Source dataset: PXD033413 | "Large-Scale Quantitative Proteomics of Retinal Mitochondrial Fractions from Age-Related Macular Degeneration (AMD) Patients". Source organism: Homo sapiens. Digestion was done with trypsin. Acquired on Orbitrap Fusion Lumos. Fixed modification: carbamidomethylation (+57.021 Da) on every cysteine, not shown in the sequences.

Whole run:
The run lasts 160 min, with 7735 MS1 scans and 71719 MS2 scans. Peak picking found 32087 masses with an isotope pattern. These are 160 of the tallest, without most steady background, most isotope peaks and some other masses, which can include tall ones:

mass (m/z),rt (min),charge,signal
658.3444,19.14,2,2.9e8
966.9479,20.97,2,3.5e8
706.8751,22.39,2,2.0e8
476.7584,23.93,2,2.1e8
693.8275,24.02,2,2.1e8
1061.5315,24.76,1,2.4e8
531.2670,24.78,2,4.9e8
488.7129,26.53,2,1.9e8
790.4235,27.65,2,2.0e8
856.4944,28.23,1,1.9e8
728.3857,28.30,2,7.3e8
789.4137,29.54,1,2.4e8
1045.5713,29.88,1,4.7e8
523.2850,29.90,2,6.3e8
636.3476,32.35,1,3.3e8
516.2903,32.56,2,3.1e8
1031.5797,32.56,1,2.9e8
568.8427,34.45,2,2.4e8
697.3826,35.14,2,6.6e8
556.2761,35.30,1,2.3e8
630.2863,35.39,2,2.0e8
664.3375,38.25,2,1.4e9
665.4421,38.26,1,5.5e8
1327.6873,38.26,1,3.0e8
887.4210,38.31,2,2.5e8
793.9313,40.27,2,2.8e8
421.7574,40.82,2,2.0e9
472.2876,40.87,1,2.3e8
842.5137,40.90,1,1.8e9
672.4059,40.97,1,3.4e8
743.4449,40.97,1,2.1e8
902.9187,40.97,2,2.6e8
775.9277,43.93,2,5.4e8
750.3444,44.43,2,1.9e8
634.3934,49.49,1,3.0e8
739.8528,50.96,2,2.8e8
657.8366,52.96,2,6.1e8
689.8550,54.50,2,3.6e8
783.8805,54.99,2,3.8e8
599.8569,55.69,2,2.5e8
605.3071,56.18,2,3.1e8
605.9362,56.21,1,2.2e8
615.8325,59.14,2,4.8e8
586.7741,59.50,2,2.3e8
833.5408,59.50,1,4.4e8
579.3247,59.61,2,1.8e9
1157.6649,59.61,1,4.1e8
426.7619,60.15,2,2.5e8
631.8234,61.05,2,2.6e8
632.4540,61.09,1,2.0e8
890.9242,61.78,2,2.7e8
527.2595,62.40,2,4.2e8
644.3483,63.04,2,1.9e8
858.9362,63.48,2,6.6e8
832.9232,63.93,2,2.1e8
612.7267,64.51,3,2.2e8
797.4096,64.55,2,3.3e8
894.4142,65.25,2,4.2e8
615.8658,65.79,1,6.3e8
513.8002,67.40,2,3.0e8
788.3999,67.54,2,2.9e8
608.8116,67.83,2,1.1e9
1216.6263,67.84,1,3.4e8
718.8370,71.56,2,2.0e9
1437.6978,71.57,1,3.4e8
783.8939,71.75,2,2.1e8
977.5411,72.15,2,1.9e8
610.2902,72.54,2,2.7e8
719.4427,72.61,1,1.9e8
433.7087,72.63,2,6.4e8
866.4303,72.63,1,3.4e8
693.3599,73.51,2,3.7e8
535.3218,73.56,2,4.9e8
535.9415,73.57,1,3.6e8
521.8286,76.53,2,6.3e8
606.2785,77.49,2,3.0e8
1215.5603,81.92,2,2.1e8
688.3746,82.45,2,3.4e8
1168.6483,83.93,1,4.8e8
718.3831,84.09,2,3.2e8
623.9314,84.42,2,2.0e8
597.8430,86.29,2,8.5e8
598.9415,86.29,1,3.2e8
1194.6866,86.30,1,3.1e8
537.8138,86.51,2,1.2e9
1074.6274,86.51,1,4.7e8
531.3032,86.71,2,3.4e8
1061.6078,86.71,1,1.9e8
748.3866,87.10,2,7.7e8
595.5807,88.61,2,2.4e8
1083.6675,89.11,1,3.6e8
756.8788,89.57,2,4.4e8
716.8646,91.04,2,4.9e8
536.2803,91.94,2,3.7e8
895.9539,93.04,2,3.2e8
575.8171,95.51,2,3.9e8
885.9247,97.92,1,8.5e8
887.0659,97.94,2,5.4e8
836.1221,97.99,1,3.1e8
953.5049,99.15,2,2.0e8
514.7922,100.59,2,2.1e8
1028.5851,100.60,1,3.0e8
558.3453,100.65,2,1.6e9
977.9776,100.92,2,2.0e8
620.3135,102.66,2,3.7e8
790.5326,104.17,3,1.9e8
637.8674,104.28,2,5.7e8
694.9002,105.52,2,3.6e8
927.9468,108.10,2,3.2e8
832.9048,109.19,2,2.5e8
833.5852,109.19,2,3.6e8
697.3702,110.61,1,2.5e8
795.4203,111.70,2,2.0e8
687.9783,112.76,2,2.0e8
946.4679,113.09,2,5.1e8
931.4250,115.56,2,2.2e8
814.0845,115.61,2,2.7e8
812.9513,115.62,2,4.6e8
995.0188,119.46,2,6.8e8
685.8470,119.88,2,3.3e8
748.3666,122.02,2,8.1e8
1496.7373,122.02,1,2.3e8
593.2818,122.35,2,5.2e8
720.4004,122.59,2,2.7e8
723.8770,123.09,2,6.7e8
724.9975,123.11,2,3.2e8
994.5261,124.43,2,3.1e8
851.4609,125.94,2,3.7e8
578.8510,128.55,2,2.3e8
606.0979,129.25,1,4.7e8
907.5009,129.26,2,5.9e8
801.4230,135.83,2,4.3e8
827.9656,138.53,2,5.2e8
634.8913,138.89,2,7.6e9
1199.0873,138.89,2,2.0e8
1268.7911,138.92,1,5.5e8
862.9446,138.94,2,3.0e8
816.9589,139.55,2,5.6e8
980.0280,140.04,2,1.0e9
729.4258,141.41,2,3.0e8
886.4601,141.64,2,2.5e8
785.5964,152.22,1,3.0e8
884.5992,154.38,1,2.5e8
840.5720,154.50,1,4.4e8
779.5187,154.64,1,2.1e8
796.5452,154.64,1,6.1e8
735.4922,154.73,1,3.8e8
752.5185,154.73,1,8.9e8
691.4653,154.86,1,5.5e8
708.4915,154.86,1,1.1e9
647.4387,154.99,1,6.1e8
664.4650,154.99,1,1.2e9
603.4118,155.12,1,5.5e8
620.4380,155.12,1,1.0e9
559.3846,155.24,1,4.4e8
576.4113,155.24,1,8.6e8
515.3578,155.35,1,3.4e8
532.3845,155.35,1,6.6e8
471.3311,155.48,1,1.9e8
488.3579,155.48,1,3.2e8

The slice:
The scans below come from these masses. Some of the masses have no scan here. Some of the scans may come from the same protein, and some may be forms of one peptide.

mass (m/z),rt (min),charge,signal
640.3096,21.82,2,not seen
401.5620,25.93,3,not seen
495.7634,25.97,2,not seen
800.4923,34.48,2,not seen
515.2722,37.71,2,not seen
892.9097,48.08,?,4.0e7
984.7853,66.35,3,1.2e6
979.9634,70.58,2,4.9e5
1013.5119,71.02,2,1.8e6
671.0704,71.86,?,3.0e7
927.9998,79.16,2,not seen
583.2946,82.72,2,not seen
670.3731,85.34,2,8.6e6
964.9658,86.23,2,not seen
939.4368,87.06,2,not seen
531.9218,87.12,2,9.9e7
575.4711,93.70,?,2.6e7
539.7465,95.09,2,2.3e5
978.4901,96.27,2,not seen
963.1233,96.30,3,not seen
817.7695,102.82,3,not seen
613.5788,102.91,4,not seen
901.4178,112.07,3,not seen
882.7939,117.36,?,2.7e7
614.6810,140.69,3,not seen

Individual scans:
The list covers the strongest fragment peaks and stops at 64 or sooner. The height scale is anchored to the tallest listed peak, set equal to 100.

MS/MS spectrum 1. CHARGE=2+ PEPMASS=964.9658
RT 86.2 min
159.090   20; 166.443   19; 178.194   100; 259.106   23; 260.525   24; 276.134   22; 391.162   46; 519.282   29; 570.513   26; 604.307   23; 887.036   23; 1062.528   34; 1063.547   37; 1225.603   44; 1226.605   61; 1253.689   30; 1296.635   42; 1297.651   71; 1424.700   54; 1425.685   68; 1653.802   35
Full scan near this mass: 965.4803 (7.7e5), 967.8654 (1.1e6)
Peak identities: -
Proposed sequence: unassigned

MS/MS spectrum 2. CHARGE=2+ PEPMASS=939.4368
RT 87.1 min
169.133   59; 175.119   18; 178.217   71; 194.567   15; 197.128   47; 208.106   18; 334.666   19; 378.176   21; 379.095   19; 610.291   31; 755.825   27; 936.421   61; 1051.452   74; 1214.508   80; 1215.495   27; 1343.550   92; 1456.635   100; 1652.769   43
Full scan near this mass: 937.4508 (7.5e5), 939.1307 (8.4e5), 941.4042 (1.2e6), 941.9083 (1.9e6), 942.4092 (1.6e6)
Peak identities: 175.12 y1 +R, 610.29 y6, 936.42 y8 +YY, 1051.45 y9 +D, 1214.51 y10 +Y, 1343.55 y11 +E, 1456.64 y12 +L, 1652.77 y14 +PV, 208.11 b3-H2O, 169.13 internal PV-CO, 197.13 internal PV
Proposed sequence: GPAPVLEYDYYGAYGSR (99%)
From: Sarcosine dehydrogenase, mitochondrial (SARDH, Q9UL12)

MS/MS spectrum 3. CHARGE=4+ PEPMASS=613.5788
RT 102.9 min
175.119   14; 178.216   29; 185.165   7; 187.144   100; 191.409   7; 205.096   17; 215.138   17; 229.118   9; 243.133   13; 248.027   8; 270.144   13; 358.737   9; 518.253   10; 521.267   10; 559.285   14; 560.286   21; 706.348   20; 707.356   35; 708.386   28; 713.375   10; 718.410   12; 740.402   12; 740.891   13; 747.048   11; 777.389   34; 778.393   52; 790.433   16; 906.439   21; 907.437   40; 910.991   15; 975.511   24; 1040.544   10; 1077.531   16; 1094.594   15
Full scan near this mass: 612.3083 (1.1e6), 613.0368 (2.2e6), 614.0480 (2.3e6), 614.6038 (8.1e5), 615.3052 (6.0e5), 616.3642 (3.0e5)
Peak identities: 175.12 y1 +R, 1094.59 y9, 740.40 y12^2 +EKQ, 910.99 y15^2 +EIV, 975.51 y16^2 +E, 215.14 b2 +TI, 187.14 a2
Proposed sequence: TISSLEEIVEKQGDTIEYLKR (90%)
From: Transmembrane protein 192 (TMEM192, Q8IY95)

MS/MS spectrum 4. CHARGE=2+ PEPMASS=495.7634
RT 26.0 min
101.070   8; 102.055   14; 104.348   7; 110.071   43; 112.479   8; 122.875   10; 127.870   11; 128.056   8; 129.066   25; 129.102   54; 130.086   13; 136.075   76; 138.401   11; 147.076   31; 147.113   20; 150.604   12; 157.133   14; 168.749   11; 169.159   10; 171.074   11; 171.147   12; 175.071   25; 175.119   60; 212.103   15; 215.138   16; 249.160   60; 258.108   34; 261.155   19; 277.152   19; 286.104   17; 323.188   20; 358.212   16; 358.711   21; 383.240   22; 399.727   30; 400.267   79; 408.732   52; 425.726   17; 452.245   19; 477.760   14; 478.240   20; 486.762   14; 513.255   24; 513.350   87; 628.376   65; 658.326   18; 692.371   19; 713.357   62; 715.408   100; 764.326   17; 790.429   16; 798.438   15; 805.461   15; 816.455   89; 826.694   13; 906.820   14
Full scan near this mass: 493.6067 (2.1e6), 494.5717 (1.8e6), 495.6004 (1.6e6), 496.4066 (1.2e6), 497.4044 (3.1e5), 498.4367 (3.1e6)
Peak identities: 175.12 y1 +R, 400.27 y3 +PK, 513.35 y4 +L, 628.38 y5 +D, 715.41 y6 +S, 358.21 y6^2, 816.46 y7 +T, 408.73 y7^2, 452.25 y8^2 +S, 175.07 b2 +SS, 383.24 y3-NH3, 798.44 y7-H2O, 399.73 y7-H2O^2, 258.11 b3-H2O, 147.08 a2, 486.76 prec-H2O^2
Proposed sequence: SSTSDLPKR (99%)
From: Hydroxymethylglutaryl-CoA synthase, mitochondrial (HMGCS2, P54868)

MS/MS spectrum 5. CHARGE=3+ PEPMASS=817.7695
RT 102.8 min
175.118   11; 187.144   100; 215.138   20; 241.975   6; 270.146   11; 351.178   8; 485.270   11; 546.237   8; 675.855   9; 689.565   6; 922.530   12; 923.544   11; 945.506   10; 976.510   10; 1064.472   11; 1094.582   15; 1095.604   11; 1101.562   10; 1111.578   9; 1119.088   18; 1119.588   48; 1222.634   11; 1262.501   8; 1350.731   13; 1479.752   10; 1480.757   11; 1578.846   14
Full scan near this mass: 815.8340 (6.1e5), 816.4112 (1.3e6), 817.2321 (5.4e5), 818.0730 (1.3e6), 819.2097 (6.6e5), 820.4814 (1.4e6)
Same neutral mass as scan 3, at another charge and at about the same time. The peaks in common include scan 3's b2, y1 and y9.
Peak identities: 175.12 y1 +R, 922.53 y7, 1094.58 y9 +GD, 1222.63 y10 +Q, 1350.73 y11 +K, 1479.75 y12 +E, 1578.85 y13 +V, 1119.09 y19^2, 215.14 b2 +TI, 1101.56 b10, 187.14 a2, 485.27 internal VEKQ, 1480.76 y12 iso1
Proposed sequence: TISSLEEIVEKQGDTIEYLKR (90%)
From: Transmembrane protein 192 (TMEM192, Q8IY95)

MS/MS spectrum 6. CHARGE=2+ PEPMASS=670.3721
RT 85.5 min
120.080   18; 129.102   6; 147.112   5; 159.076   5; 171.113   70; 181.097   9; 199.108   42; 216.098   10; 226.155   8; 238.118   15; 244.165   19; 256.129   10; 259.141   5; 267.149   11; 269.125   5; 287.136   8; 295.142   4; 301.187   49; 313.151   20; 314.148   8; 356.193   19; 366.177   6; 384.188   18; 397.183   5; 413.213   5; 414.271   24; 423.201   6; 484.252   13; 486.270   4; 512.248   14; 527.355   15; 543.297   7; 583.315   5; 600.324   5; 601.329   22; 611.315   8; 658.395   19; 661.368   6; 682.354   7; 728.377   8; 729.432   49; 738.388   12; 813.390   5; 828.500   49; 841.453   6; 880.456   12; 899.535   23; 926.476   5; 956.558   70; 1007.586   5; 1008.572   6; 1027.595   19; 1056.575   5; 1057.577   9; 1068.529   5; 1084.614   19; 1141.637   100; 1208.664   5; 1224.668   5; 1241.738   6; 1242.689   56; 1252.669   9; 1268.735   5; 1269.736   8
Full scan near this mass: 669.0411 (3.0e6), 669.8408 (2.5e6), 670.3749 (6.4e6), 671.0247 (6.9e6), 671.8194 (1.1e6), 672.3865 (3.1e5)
Peak identities: 147.11 y1 +K, 244.17 y2 +P, 301.19 y3 +G, 414.27 y4 +I, 527.36 y5 +L, 658.40 y6 +M, 729.43 y7 +A, 828.50 y8 +V, 899.54 y9 +A, 956.56 y10 +G, 1027.60 y11 +A, 1084.61 y12 +G, 1141.64 y13 +G, 1242.69 y14 +T, 199.11 b2 +PT, 256.13 b3 +G, 313.15 b4 +G, 384.19 b5 +A, 512.25 b7 +GA, 611.32 b8 +V, 682.35 b9 +A, 813.39 b10 +M, 926.48 b11 +L, 129.10 y1-H2O, 226.16 y2-H2O, 1224.67 y14-H2O, 181.10 b2-H2O, 238.12 b3-H2O, 295.14 b4-H2O, 366.18 b5-H2O, 423.20 b6-H2O, 171.11 a2, 356.19 a5, 484.25 a7, 583.32 a8, 661.37 prec-H2O^2, 159.08 internal TG, 216.10 internal TGG, 287.14 internal TGGA
Proposed sequence: PTGGAGAVAMLIGPK (99%)
From: Hydroxymethylglutaryl-CoA synthase, mitochondrial (HMGCS2, P54868)

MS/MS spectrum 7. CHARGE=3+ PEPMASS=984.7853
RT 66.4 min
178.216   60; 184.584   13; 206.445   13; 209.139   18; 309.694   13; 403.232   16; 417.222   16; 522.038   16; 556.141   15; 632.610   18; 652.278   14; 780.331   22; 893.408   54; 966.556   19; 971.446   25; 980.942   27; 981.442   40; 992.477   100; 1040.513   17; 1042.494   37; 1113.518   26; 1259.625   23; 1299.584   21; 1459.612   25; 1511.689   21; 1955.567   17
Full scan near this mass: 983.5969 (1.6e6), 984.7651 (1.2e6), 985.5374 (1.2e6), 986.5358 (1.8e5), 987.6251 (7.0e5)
Peak identities: 417.22 y4, 971.45 y9, 1042.49 y10 +A, 1113.52 y11 +A, 1299.58 y13 +GE, 1459.61 y14 +C, 980.94 y19^2, 652.28 b6, 780.33 b7 +Q, 893.41 b8 +I, 992.48 b9 +V, 1259.63 b12 +PGL, 209.14 a2, 981.44 y19^2 iso1
Proposed sequence: HVN[Deamidated]GQDQIVPGLYACGEAACASVHGANR (80%)
From: Succinate dehydrogenase [ubiquinone] flavoprotein subunit, mitochondrial (SDHA, P31040), if the peptide is right

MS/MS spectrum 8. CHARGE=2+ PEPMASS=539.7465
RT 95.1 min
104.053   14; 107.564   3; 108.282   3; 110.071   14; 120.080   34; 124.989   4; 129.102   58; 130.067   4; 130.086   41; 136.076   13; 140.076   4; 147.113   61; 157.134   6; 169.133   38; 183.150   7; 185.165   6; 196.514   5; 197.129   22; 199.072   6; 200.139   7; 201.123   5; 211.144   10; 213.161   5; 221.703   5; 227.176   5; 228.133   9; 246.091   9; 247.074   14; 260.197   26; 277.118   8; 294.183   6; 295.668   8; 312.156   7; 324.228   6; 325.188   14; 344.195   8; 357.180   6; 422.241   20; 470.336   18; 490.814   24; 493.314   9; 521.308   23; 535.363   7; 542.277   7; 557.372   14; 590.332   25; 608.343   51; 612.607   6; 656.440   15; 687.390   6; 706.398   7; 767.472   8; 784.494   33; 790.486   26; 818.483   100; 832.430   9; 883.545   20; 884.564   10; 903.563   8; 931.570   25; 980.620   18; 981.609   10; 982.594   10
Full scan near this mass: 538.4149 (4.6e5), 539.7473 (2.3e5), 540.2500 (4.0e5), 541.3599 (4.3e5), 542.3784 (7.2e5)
Peak identities: -
Proposed sequence: no confident match

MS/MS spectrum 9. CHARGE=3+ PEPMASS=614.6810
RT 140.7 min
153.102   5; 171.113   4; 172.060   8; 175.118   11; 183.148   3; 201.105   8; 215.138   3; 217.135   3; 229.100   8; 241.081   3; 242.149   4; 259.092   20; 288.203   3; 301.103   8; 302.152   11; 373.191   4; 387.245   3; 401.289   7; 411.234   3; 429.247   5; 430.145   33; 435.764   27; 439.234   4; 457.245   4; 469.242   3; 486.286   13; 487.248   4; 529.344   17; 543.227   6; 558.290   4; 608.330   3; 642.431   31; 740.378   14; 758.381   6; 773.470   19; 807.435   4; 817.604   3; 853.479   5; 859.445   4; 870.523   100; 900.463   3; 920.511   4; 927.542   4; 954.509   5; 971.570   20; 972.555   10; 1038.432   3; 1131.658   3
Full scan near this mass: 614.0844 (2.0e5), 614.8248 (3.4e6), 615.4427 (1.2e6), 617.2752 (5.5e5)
Peak identities: 175.12 y1 +R, 288.20 y2 +I, 401.29 y3 +L, 529.34 y4 +Q, 642.43 y5 +L, 773.47 y6 +M, 870.52 y7 +P, 435.76 y7^2, 971.57 y8 +T, 486.29 y8^2, 171.11 b2 +LG, 302.15 b3 +M, 758.38 b9, 153.10 b2-H2O, 740.38 b9-H2O, 954.51 b11-H2O, 201.11 internal PM-CO, 215.14 internal IT, 229.10 internal PM, 242.15 internal LQ, 373.19 internal MLQ
Proposed sequence: LGMIAGGTGITPMLQLIR (99%)
From: NADH-cytochrome b5 reductase 1 (CYB5R1, Q9UHQ9) (or a close relative)

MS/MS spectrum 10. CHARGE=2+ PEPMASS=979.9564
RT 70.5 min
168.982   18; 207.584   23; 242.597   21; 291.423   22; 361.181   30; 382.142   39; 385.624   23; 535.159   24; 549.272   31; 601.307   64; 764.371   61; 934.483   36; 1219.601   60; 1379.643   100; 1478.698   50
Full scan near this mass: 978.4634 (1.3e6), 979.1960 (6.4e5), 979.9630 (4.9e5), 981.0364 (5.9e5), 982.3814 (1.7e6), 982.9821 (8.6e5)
Peak identities: 601.31 y6, 764.37 y7 +Y, 934.48 y9 +AV, 1219.60 y12 +GDI, 1379.64 y13 +C, 1478.70 y14 +V, 382.14 b3 +YAM[Oxidation]
Proposed sequence: YAM[Oxidation]VVCGDIAVYPSGNAR (90%)
From: Hydroxymethylglutaryl-CoA synthase, mitochondrial (HMGCS2, P54868)

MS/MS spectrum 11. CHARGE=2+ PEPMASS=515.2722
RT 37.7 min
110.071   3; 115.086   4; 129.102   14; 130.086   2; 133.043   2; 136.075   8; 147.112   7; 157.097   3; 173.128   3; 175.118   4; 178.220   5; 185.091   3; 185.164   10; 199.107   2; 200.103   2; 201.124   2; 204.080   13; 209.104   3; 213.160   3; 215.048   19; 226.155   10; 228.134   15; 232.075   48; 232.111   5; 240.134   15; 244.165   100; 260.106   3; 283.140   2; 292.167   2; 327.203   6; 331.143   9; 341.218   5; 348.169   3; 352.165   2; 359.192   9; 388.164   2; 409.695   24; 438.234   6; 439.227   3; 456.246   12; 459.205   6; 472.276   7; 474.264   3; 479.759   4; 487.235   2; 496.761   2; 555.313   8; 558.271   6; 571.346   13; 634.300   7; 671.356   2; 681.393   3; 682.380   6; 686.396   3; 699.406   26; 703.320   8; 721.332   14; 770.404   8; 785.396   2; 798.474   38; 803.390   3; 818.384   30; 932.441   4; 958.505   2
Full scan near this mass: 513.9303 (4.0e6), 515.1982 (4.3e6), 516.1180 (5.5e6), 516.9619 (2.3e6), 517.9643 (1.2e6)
Peak identities: 147.11 y1 +K, 244.17 y2 +P, 359.19 y3 +D, 472.28 y4 +L, 571.35 y5 +V, 699.41 y6 +Q, 798.47 y7 +V, 958.51 y8 +C, 479.76 y8^2, 232.08 b2 +AC, 331.14 b3 +V, 459.21 b4 +Q, 558.27 b5 +V, 671.36 b6 +L, 129.10 y1-H2O, 130.09 y1-NH3, 226.16 y2-H2O, 681.39 y6-H2O, 682.38 y6-NH3, 204.08 a2, 228.13 internal VQ, 232.11 internal CV-CO, 260.11 internal CV, 327.20 internal VQV, 341.22 internal QVL, 388.16 internal CVQ, 456.25 internal QVLD, 487.24 internal CVQV, 133.04 C(cam) immonium
Proposed sequence: ACVQVLDPK (99%)
From: Chitinase domain-containing protein 1 (CHID1, Q9BWS9)
Probable second peptide in the scan: VLPSCDLAR, 2+, precursor 515.77. Ions: 175.12 y1, 213.16 b2, 474.26 y4, 634.30 y5, 721.33 y6, 818.38 y7

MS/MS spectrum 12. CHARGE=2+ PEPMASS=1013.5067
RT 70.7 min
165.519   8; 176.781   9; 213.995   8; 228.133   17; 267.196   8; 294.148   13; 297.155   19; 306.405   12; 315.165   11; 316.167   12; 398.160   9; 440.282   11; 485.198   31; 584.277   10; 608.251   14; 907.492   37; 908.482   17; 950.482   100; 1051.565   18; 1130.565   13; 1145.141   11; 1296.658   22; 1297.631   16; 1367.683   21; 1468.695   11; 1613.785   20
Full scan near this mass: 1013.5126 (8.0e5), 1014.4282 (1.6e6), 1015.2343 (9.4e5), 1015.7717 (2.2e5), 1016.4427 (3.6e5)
Peak identities: 485.20 y4, 584.28 y5 +V, 907.49 y8 +PLL, 1296.66 y12, 1367.68 y13 +A, 228.13 b2 +IN, 315.17 b3 +S, 297.16 b3-H2O
Proposed sequence: INSVGSTASSSQPLLVHDDV (90%)
From: Mast/stem cell growth factor receptor Kit (KIT, P10721)

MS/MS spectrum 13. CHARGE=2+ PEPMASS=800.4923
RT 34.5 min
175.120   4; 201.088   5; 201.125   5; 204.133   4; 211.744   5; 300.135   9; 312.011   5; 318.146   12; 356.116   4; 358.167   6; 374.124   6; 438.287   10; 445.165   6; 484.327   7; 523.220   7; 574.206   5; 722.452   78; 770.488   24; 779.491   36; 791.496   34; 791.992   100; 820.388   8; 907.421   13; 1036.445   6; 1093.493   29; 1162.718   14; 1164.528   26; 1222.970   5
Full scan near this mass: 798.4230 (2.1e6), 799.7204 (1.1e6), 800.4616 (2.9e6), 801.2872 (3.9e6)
Peak identities: 175.12 y1 +R, 484.33 y4 +PIV, 1162.72 y11, 438.29 b4, 791.50 prec-H2O^2, 791.99 prec-NH3^2
Proposed sequence: IAPRPASGPIRPIVR (60%)
From: Large ribosomal subunit protein eL13 (RPL13, P26373), if the peptide is right

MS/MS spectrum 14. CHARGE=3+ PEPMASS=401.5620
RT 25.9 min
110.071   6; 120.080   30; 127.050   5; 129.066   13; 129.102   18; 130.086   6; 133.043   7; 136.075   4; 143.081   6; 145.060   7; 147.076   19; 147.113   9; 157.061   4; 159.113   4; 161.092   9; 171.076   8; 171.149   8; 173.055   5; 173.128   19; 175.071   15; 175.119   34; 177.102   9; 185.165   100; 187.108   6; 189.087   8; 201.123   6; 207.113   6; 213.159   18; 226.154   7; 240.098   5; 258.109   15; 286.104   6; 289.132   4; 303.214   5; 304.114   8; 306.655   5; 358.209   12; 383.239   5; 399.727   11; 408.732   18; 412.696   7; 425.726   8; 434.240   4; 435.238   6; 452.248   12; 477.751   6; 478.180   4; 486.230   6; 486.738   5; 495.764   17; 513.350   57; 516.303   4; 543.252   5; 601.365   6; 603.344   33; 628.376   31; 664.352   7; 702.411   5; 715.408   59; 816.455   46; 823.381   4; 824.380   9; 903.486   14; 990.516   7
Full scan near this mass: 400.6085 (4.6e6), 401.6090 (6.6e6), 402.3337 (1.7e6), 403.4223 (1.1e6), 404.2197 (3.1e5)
Against scan 4, this peptide measures about 212.15 Da heavier. The peaks in common include scan 4's y1, y4, y5, y6, y6^2, y7, y7^2 and y8^2.
Peak identities: 175.12 y1 +R, 303.21 y2 +K, 513.35 y4 +LP, 628.38 y5 +D, 715.41 y6 +S, 358.21 y6^2, 816.46 y7 +T, 408.73 y7^2, 903.49 y8 +S, 452.25 y8^2, 990.52 y9 +S, 495.76 y9^2, 213.16 b2 +LV, 383.24 y3-NH3, 399.73 y7-H2O^2, 185.17 a2, 147.08 internal SS-CO, 157.06 internal SS-H2O, 159.11 internal VS-CO, 161.09 internal ST-CO, 171.08 internal ST-H2O, 175.07 internal SS, 187.11 internal VS, 189.09 internal ST, 226.15 internal PK, 286.10 internal TSD-H2O, 304.11 internal TSD
Proposed sequence: LVSSTSDLPKR (99%)
From: Hydroxymethylglutaryl-CoA synthase, mitochondrial (HMGCS2, P54868)

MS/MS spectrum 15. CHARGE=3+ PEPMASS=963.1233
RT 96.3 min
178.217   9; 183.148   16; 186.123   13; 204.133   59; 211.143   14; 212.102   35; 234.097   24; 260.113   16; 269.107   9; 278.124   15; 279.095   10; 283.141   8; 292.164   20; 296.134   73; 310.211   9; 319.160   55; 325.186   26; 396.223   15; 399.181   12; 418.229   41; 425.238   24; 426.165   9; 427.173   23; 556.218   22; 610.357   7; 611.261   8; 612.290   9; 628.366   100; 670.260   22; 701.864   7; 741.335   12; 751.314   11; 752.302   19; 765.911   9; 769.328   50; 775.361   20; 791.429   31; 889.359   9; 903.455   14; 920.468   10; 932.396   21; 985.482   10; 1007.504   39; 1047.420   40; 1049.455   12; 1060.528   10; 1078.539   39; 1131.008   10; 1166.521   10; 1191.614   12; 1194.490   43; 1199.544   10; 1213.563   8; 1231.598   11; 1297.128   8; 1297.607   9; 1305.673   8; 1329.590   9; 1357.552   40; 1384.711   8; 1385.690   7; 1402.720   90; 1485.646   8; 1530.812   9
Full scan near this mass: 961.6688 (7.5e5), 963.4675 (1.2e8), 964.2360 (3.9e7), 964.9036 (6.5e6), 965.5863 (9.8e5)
Peak identities: 204.13 y2 +GK, 319.16 y3 +D, 418.23 y4 +V, 628.37 y6 +PI, 791.43 y7 +Y, 396.22 y7^2, 920.47 y8 +E, 1007.50 y9 +S, 1078.54 y10 +A, 1191.61 y11 +L, 1305.67 y12 +N, 1402.72 y13 +P, 701.86 y13^2, 1530.81 y14 +K, 765.91 y14^2, 296.13 b3 +GTH, 427.17 b4 +M, 556.22 b5 +E, 670.26 b6 +N, 769.33 b7 +V, 932.40 b8 +Y, 1047.42 b9 +D, 1194.49 b10 +F, 1357.55 b11 +Y, 1485.65 b12 +K, 186.12 y2-H2O, 610.36 y6-H2O, 1060.53 y10-H2O, 1384.71 y13-H2O, 1385.69 y13-NH3, 278.12 b3-H2O, 751.31 b7-H2O, 752.30 b7-NH3, 399.18 a4, 741.34 a7, 183.15 internal PI-CO, 211.14 internal PI, 212.10 internal PN, 269.11 internal HM, 279.10 internal YD, 292.16 internal YK, 310.21 internal PIV, 325.19 internal PNL, 425.24 internal PIVD, 426.17 internal YDF
Proposed sequence: GTHMENVYDFYKPNLASEYPIVDGK (99%)
From: Hydroxymethylglutaryl-CoA synthase, mitochondrial (HMGCS2, P54868)

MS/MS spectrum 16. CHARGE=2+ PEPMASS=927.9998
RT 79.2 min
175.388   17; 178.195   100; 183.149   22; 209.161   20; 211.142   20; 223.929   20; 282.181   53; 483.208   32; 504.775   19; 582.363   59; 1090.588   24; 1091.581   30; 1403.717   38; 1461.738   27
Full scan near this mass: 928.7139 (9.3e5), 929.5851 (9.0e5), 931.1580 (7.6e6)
Peak identities: 582.36 y5, 1090.59 y10, 1403.72 y13 +PES, 211.14 b2 +PL, 282.18 b3 +A, 183.15 a2
Proposed sequence: PLALGPESPGEPQPPQLK (90%)
From: FK506-binding protein 15 (FKBP15, Q5T1M5)

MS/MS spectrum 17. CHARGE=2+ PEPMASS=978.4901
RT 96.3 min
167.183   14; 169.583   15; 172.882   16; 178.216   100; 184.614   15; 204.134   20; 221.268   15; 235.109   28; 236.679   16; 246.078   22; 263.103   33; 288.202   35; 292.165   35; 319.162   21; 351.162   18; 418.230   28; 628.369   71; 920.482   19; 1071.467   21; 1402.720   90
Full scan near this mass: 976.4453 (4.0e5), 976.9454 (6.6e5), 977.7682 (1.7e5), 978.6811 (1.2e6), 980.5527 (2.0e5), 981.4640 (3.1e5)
Against scan 15, this peptide measures about 931.38 Da lighter. The peaks in common include that scan's y2, y3, y4, y6, y8 and y13. Moved by the same mass: that scan's b10 to 263.10 (b2 here).
Peak identities: 204.13 y2 +GK, 319.16 y3 +D, 418.23 y4 +V, 628.37 y6 +PI, 920.48 y8 +EY, 1402.72 y13, 263.10 b2 +DF, 235.11 a2, 292.17 internal YK
Proposed sequence: DFYKPNLASEYPIVDGK (90%)
From: Hydroxymethylglutaryl-CoA synthase, mitochondrial (HMGCS2, P54868)

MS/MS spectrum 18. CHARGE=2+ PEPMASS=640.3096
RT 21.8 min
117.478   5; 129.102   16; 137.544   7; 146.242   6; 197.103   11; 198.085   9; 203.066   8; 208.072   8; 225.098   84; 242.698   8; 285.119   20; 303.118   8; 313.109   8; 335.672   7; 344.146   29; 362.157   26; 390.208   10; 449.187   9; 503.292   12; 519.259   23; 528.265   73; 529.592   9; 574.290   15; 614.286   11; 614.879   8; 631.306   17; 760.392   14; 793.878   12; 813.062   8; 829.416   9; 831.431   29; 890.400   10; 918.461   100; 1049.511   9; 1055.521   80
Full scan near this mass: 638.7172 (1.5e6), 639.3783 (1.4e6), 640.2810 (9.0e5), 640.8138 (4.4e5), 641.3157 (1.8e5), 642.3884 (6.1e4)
Peak identities: 390.21 y4, 503.29 y5 +L, 760.39 y7 +QE, 831.43 y8 +A, 918.46 y9 +S, 1055.52 y10 +H, 528.27 y10^2, 225.10 b2 +SH, 362.16 b3 +H, 449.19 b4 +S, 890.40 b8, 519.26 y10-H2O^2, 344.15 b3-H2O, 197.10 a2, 631.31 prec-H2O^2
Proposed sequence: SHHSAQELAGSR (99%)
From: Hydroxymethylglutaryl-CoA synthase, mitochondrial (HMGCS2, P54868)

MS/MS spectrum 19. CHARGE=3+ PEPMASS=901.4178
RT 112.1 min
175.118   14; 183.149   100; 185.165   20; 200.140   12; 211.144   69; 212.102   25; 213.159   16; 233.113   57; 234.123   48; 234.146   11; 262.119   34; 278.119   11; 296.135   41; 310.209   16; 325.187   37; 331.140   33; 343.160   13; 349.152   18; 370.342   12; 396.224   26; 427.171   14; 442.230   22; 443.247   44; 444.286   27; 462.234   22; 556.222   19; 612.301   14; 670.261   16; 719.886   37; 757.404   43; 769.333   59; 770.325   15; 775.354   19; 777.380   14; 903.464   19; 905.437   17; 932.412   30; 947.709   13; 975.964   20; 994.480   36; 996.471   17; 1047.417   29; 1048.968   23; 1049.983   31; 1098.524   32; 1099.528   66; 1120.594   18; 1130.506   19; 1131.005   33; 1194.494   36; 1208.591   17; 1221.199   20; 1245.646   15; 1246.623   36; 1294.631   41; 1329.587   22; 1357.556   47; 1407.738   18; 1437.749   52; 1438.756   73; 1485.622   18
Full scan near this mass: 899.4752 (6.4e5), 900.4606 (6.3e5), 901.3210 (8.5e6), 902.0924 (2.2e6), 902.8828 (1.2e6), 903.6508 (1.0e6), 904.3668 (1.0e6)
Against scan 15, this peptide measures about 185.12 Da lighter. The peaks in common include that scan's b5, b6, b7, b8, b9, b10, b11 and b12. Shifted by that mass: scan 15's y4 to 233.11 (y2 here), y6 to 443.25 (y4 here).
Peak identities: 233.11 y2 +VD, 443.25 y4 +PI, 296.14 b3 +GTH, 427.17 b4 +M, 556.22 b5 +E, 670.26 b6 +N, 769.33 b7 +V, 932.41 b8 +Y, 1047.42 b9 +D, 1194.49 b10 +F, 1357.56 b11 +Y, 1485.62 b12 +K, 1048.97 b18^2, 1130.51 b19^2 +Y, 278.12 b3-H2O, 310.21 internal PIV, 325.19 internal PNL, 343.16 internal ENV, 396.22 internal PNLA, 612.30 internal PNLASE, 1131.01 b19^2 iso1
Proposed sequence: GTHMENVYDFYKPNLASEYPIVD (99%)
From: Hydroxymethylglutaryl-CoA synthase, mitochondrial (HMGCS2, P54868)

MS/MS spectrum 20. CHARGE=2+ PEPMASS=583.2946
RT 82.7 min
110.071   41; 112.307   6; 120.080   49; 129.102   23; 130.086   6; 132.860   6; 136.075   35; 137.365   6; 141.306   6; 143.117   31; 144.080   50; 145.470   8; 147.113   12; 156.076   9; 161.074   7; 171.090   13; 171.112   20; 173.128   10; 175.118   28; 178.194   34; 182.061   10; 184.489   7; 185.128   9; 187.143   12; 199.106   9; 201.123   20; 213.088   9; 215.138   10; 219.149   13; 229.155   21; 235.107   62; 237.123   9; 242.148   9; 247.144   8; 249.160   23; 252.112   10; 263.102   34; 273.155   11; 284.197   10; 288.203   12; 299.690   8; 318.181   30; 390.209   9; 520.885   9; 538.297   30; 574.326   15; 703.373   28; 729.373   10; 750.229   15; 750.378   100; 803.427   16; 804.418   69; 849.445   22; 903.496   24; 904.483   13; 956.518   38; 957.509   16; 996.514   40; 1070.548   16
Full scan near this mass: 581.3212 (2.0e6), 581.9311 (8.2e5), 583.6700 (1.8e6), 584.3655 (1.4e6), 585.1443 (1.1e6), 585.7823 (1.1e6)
Peak identities: 175.12 y1 +R, 390.21 y3 +QS, 574.33 y5 +AL, 703.37 y6 +E, 804.42 y7 +T, 903.50 y8 +V, 263.10 b2 +DF, 235.11 a2, 120.08 F immonium
Proposed sequence: DFVTEALQSR (99%)
From: Phosphomevalonate kinase (PMVK, Q15126)
Probable second peptide in the scan: AVFVPDIYSR, 2+, precursor 583.81. Ions: 171.11 b2, 318.18 b3, 538.30 y4, 750.38 y6, 849.45 y7, 996.51 y8

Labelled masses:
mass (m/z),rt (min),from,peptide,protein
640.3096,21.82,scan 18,SHHSAQELAGSR,HMGCS2
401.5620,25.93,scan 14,LVSSTSDLPKR,HMGCS2
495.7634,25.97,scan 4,SSTSDLPKR,HMGCS2
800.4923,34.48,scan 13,IAPRPASGPIRPIVR (uncertain),"RPL13, if the peptide is right"
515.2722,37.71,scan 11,ACVQVLDPK,CHID1
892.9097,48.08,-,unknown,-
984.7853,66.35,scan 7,HVN[Deamidated]GQDQIVPGLYACGEAACASVHGANR (uncertain),"SDHA, if the peptide is right"
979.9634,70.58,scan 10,YAM[Oxidation]VVCGDIAVYPSGNAR,HMGCS2
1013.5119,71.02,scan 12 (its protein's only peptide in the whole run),INSVGSTASSSQPLLVHDDV,KIT (rests on one peptide)
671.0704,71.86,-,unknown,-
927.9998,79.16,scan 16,PLALGPESPGEPQPPQLK,FKBP15
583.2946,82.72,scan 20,DFVTEALQSR,PMVK
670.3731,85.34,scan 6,PTGGAGAVAMLIGPK,HMGCS2
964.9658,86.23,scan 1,unknown,-
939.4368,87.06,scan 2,GPAPVLEYDYYGAYGSR,SARDH
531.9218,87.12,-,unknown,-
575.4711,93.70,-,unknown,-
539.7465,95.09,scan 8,unknown,-
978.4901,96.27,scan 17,DFYKPNLASEYPIVDGK,HMGCS2
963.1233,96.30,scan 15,GTHMENVYDFYKPNLASEYPIVDGK,HMGCS2
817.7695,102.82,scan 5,TISSLEEIVEKQGDTIEYLKR,TMEM192
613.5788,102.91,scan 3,TISSLEEIVEKQGDTIEYLKR,TMEM192
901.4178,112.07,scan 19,GTHMENVYDFYKPNLASEYPIVD,HMGCS2
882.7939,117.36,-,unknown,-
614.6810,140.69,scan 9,LGMIAGGTGITPMLQLIR,CYB5R1 (or a close relative)

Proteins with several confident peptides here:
- Scans 4, 6, 10, 14, 15, 17, 18 and 19: 8 peptides of Hydroxymethylglutaryl-CoA synthase, mitochondrial (HMGCS2, P54868). These scans cover residues 189-221, 232-256, 395-406 and 438-448 of its 508 residues.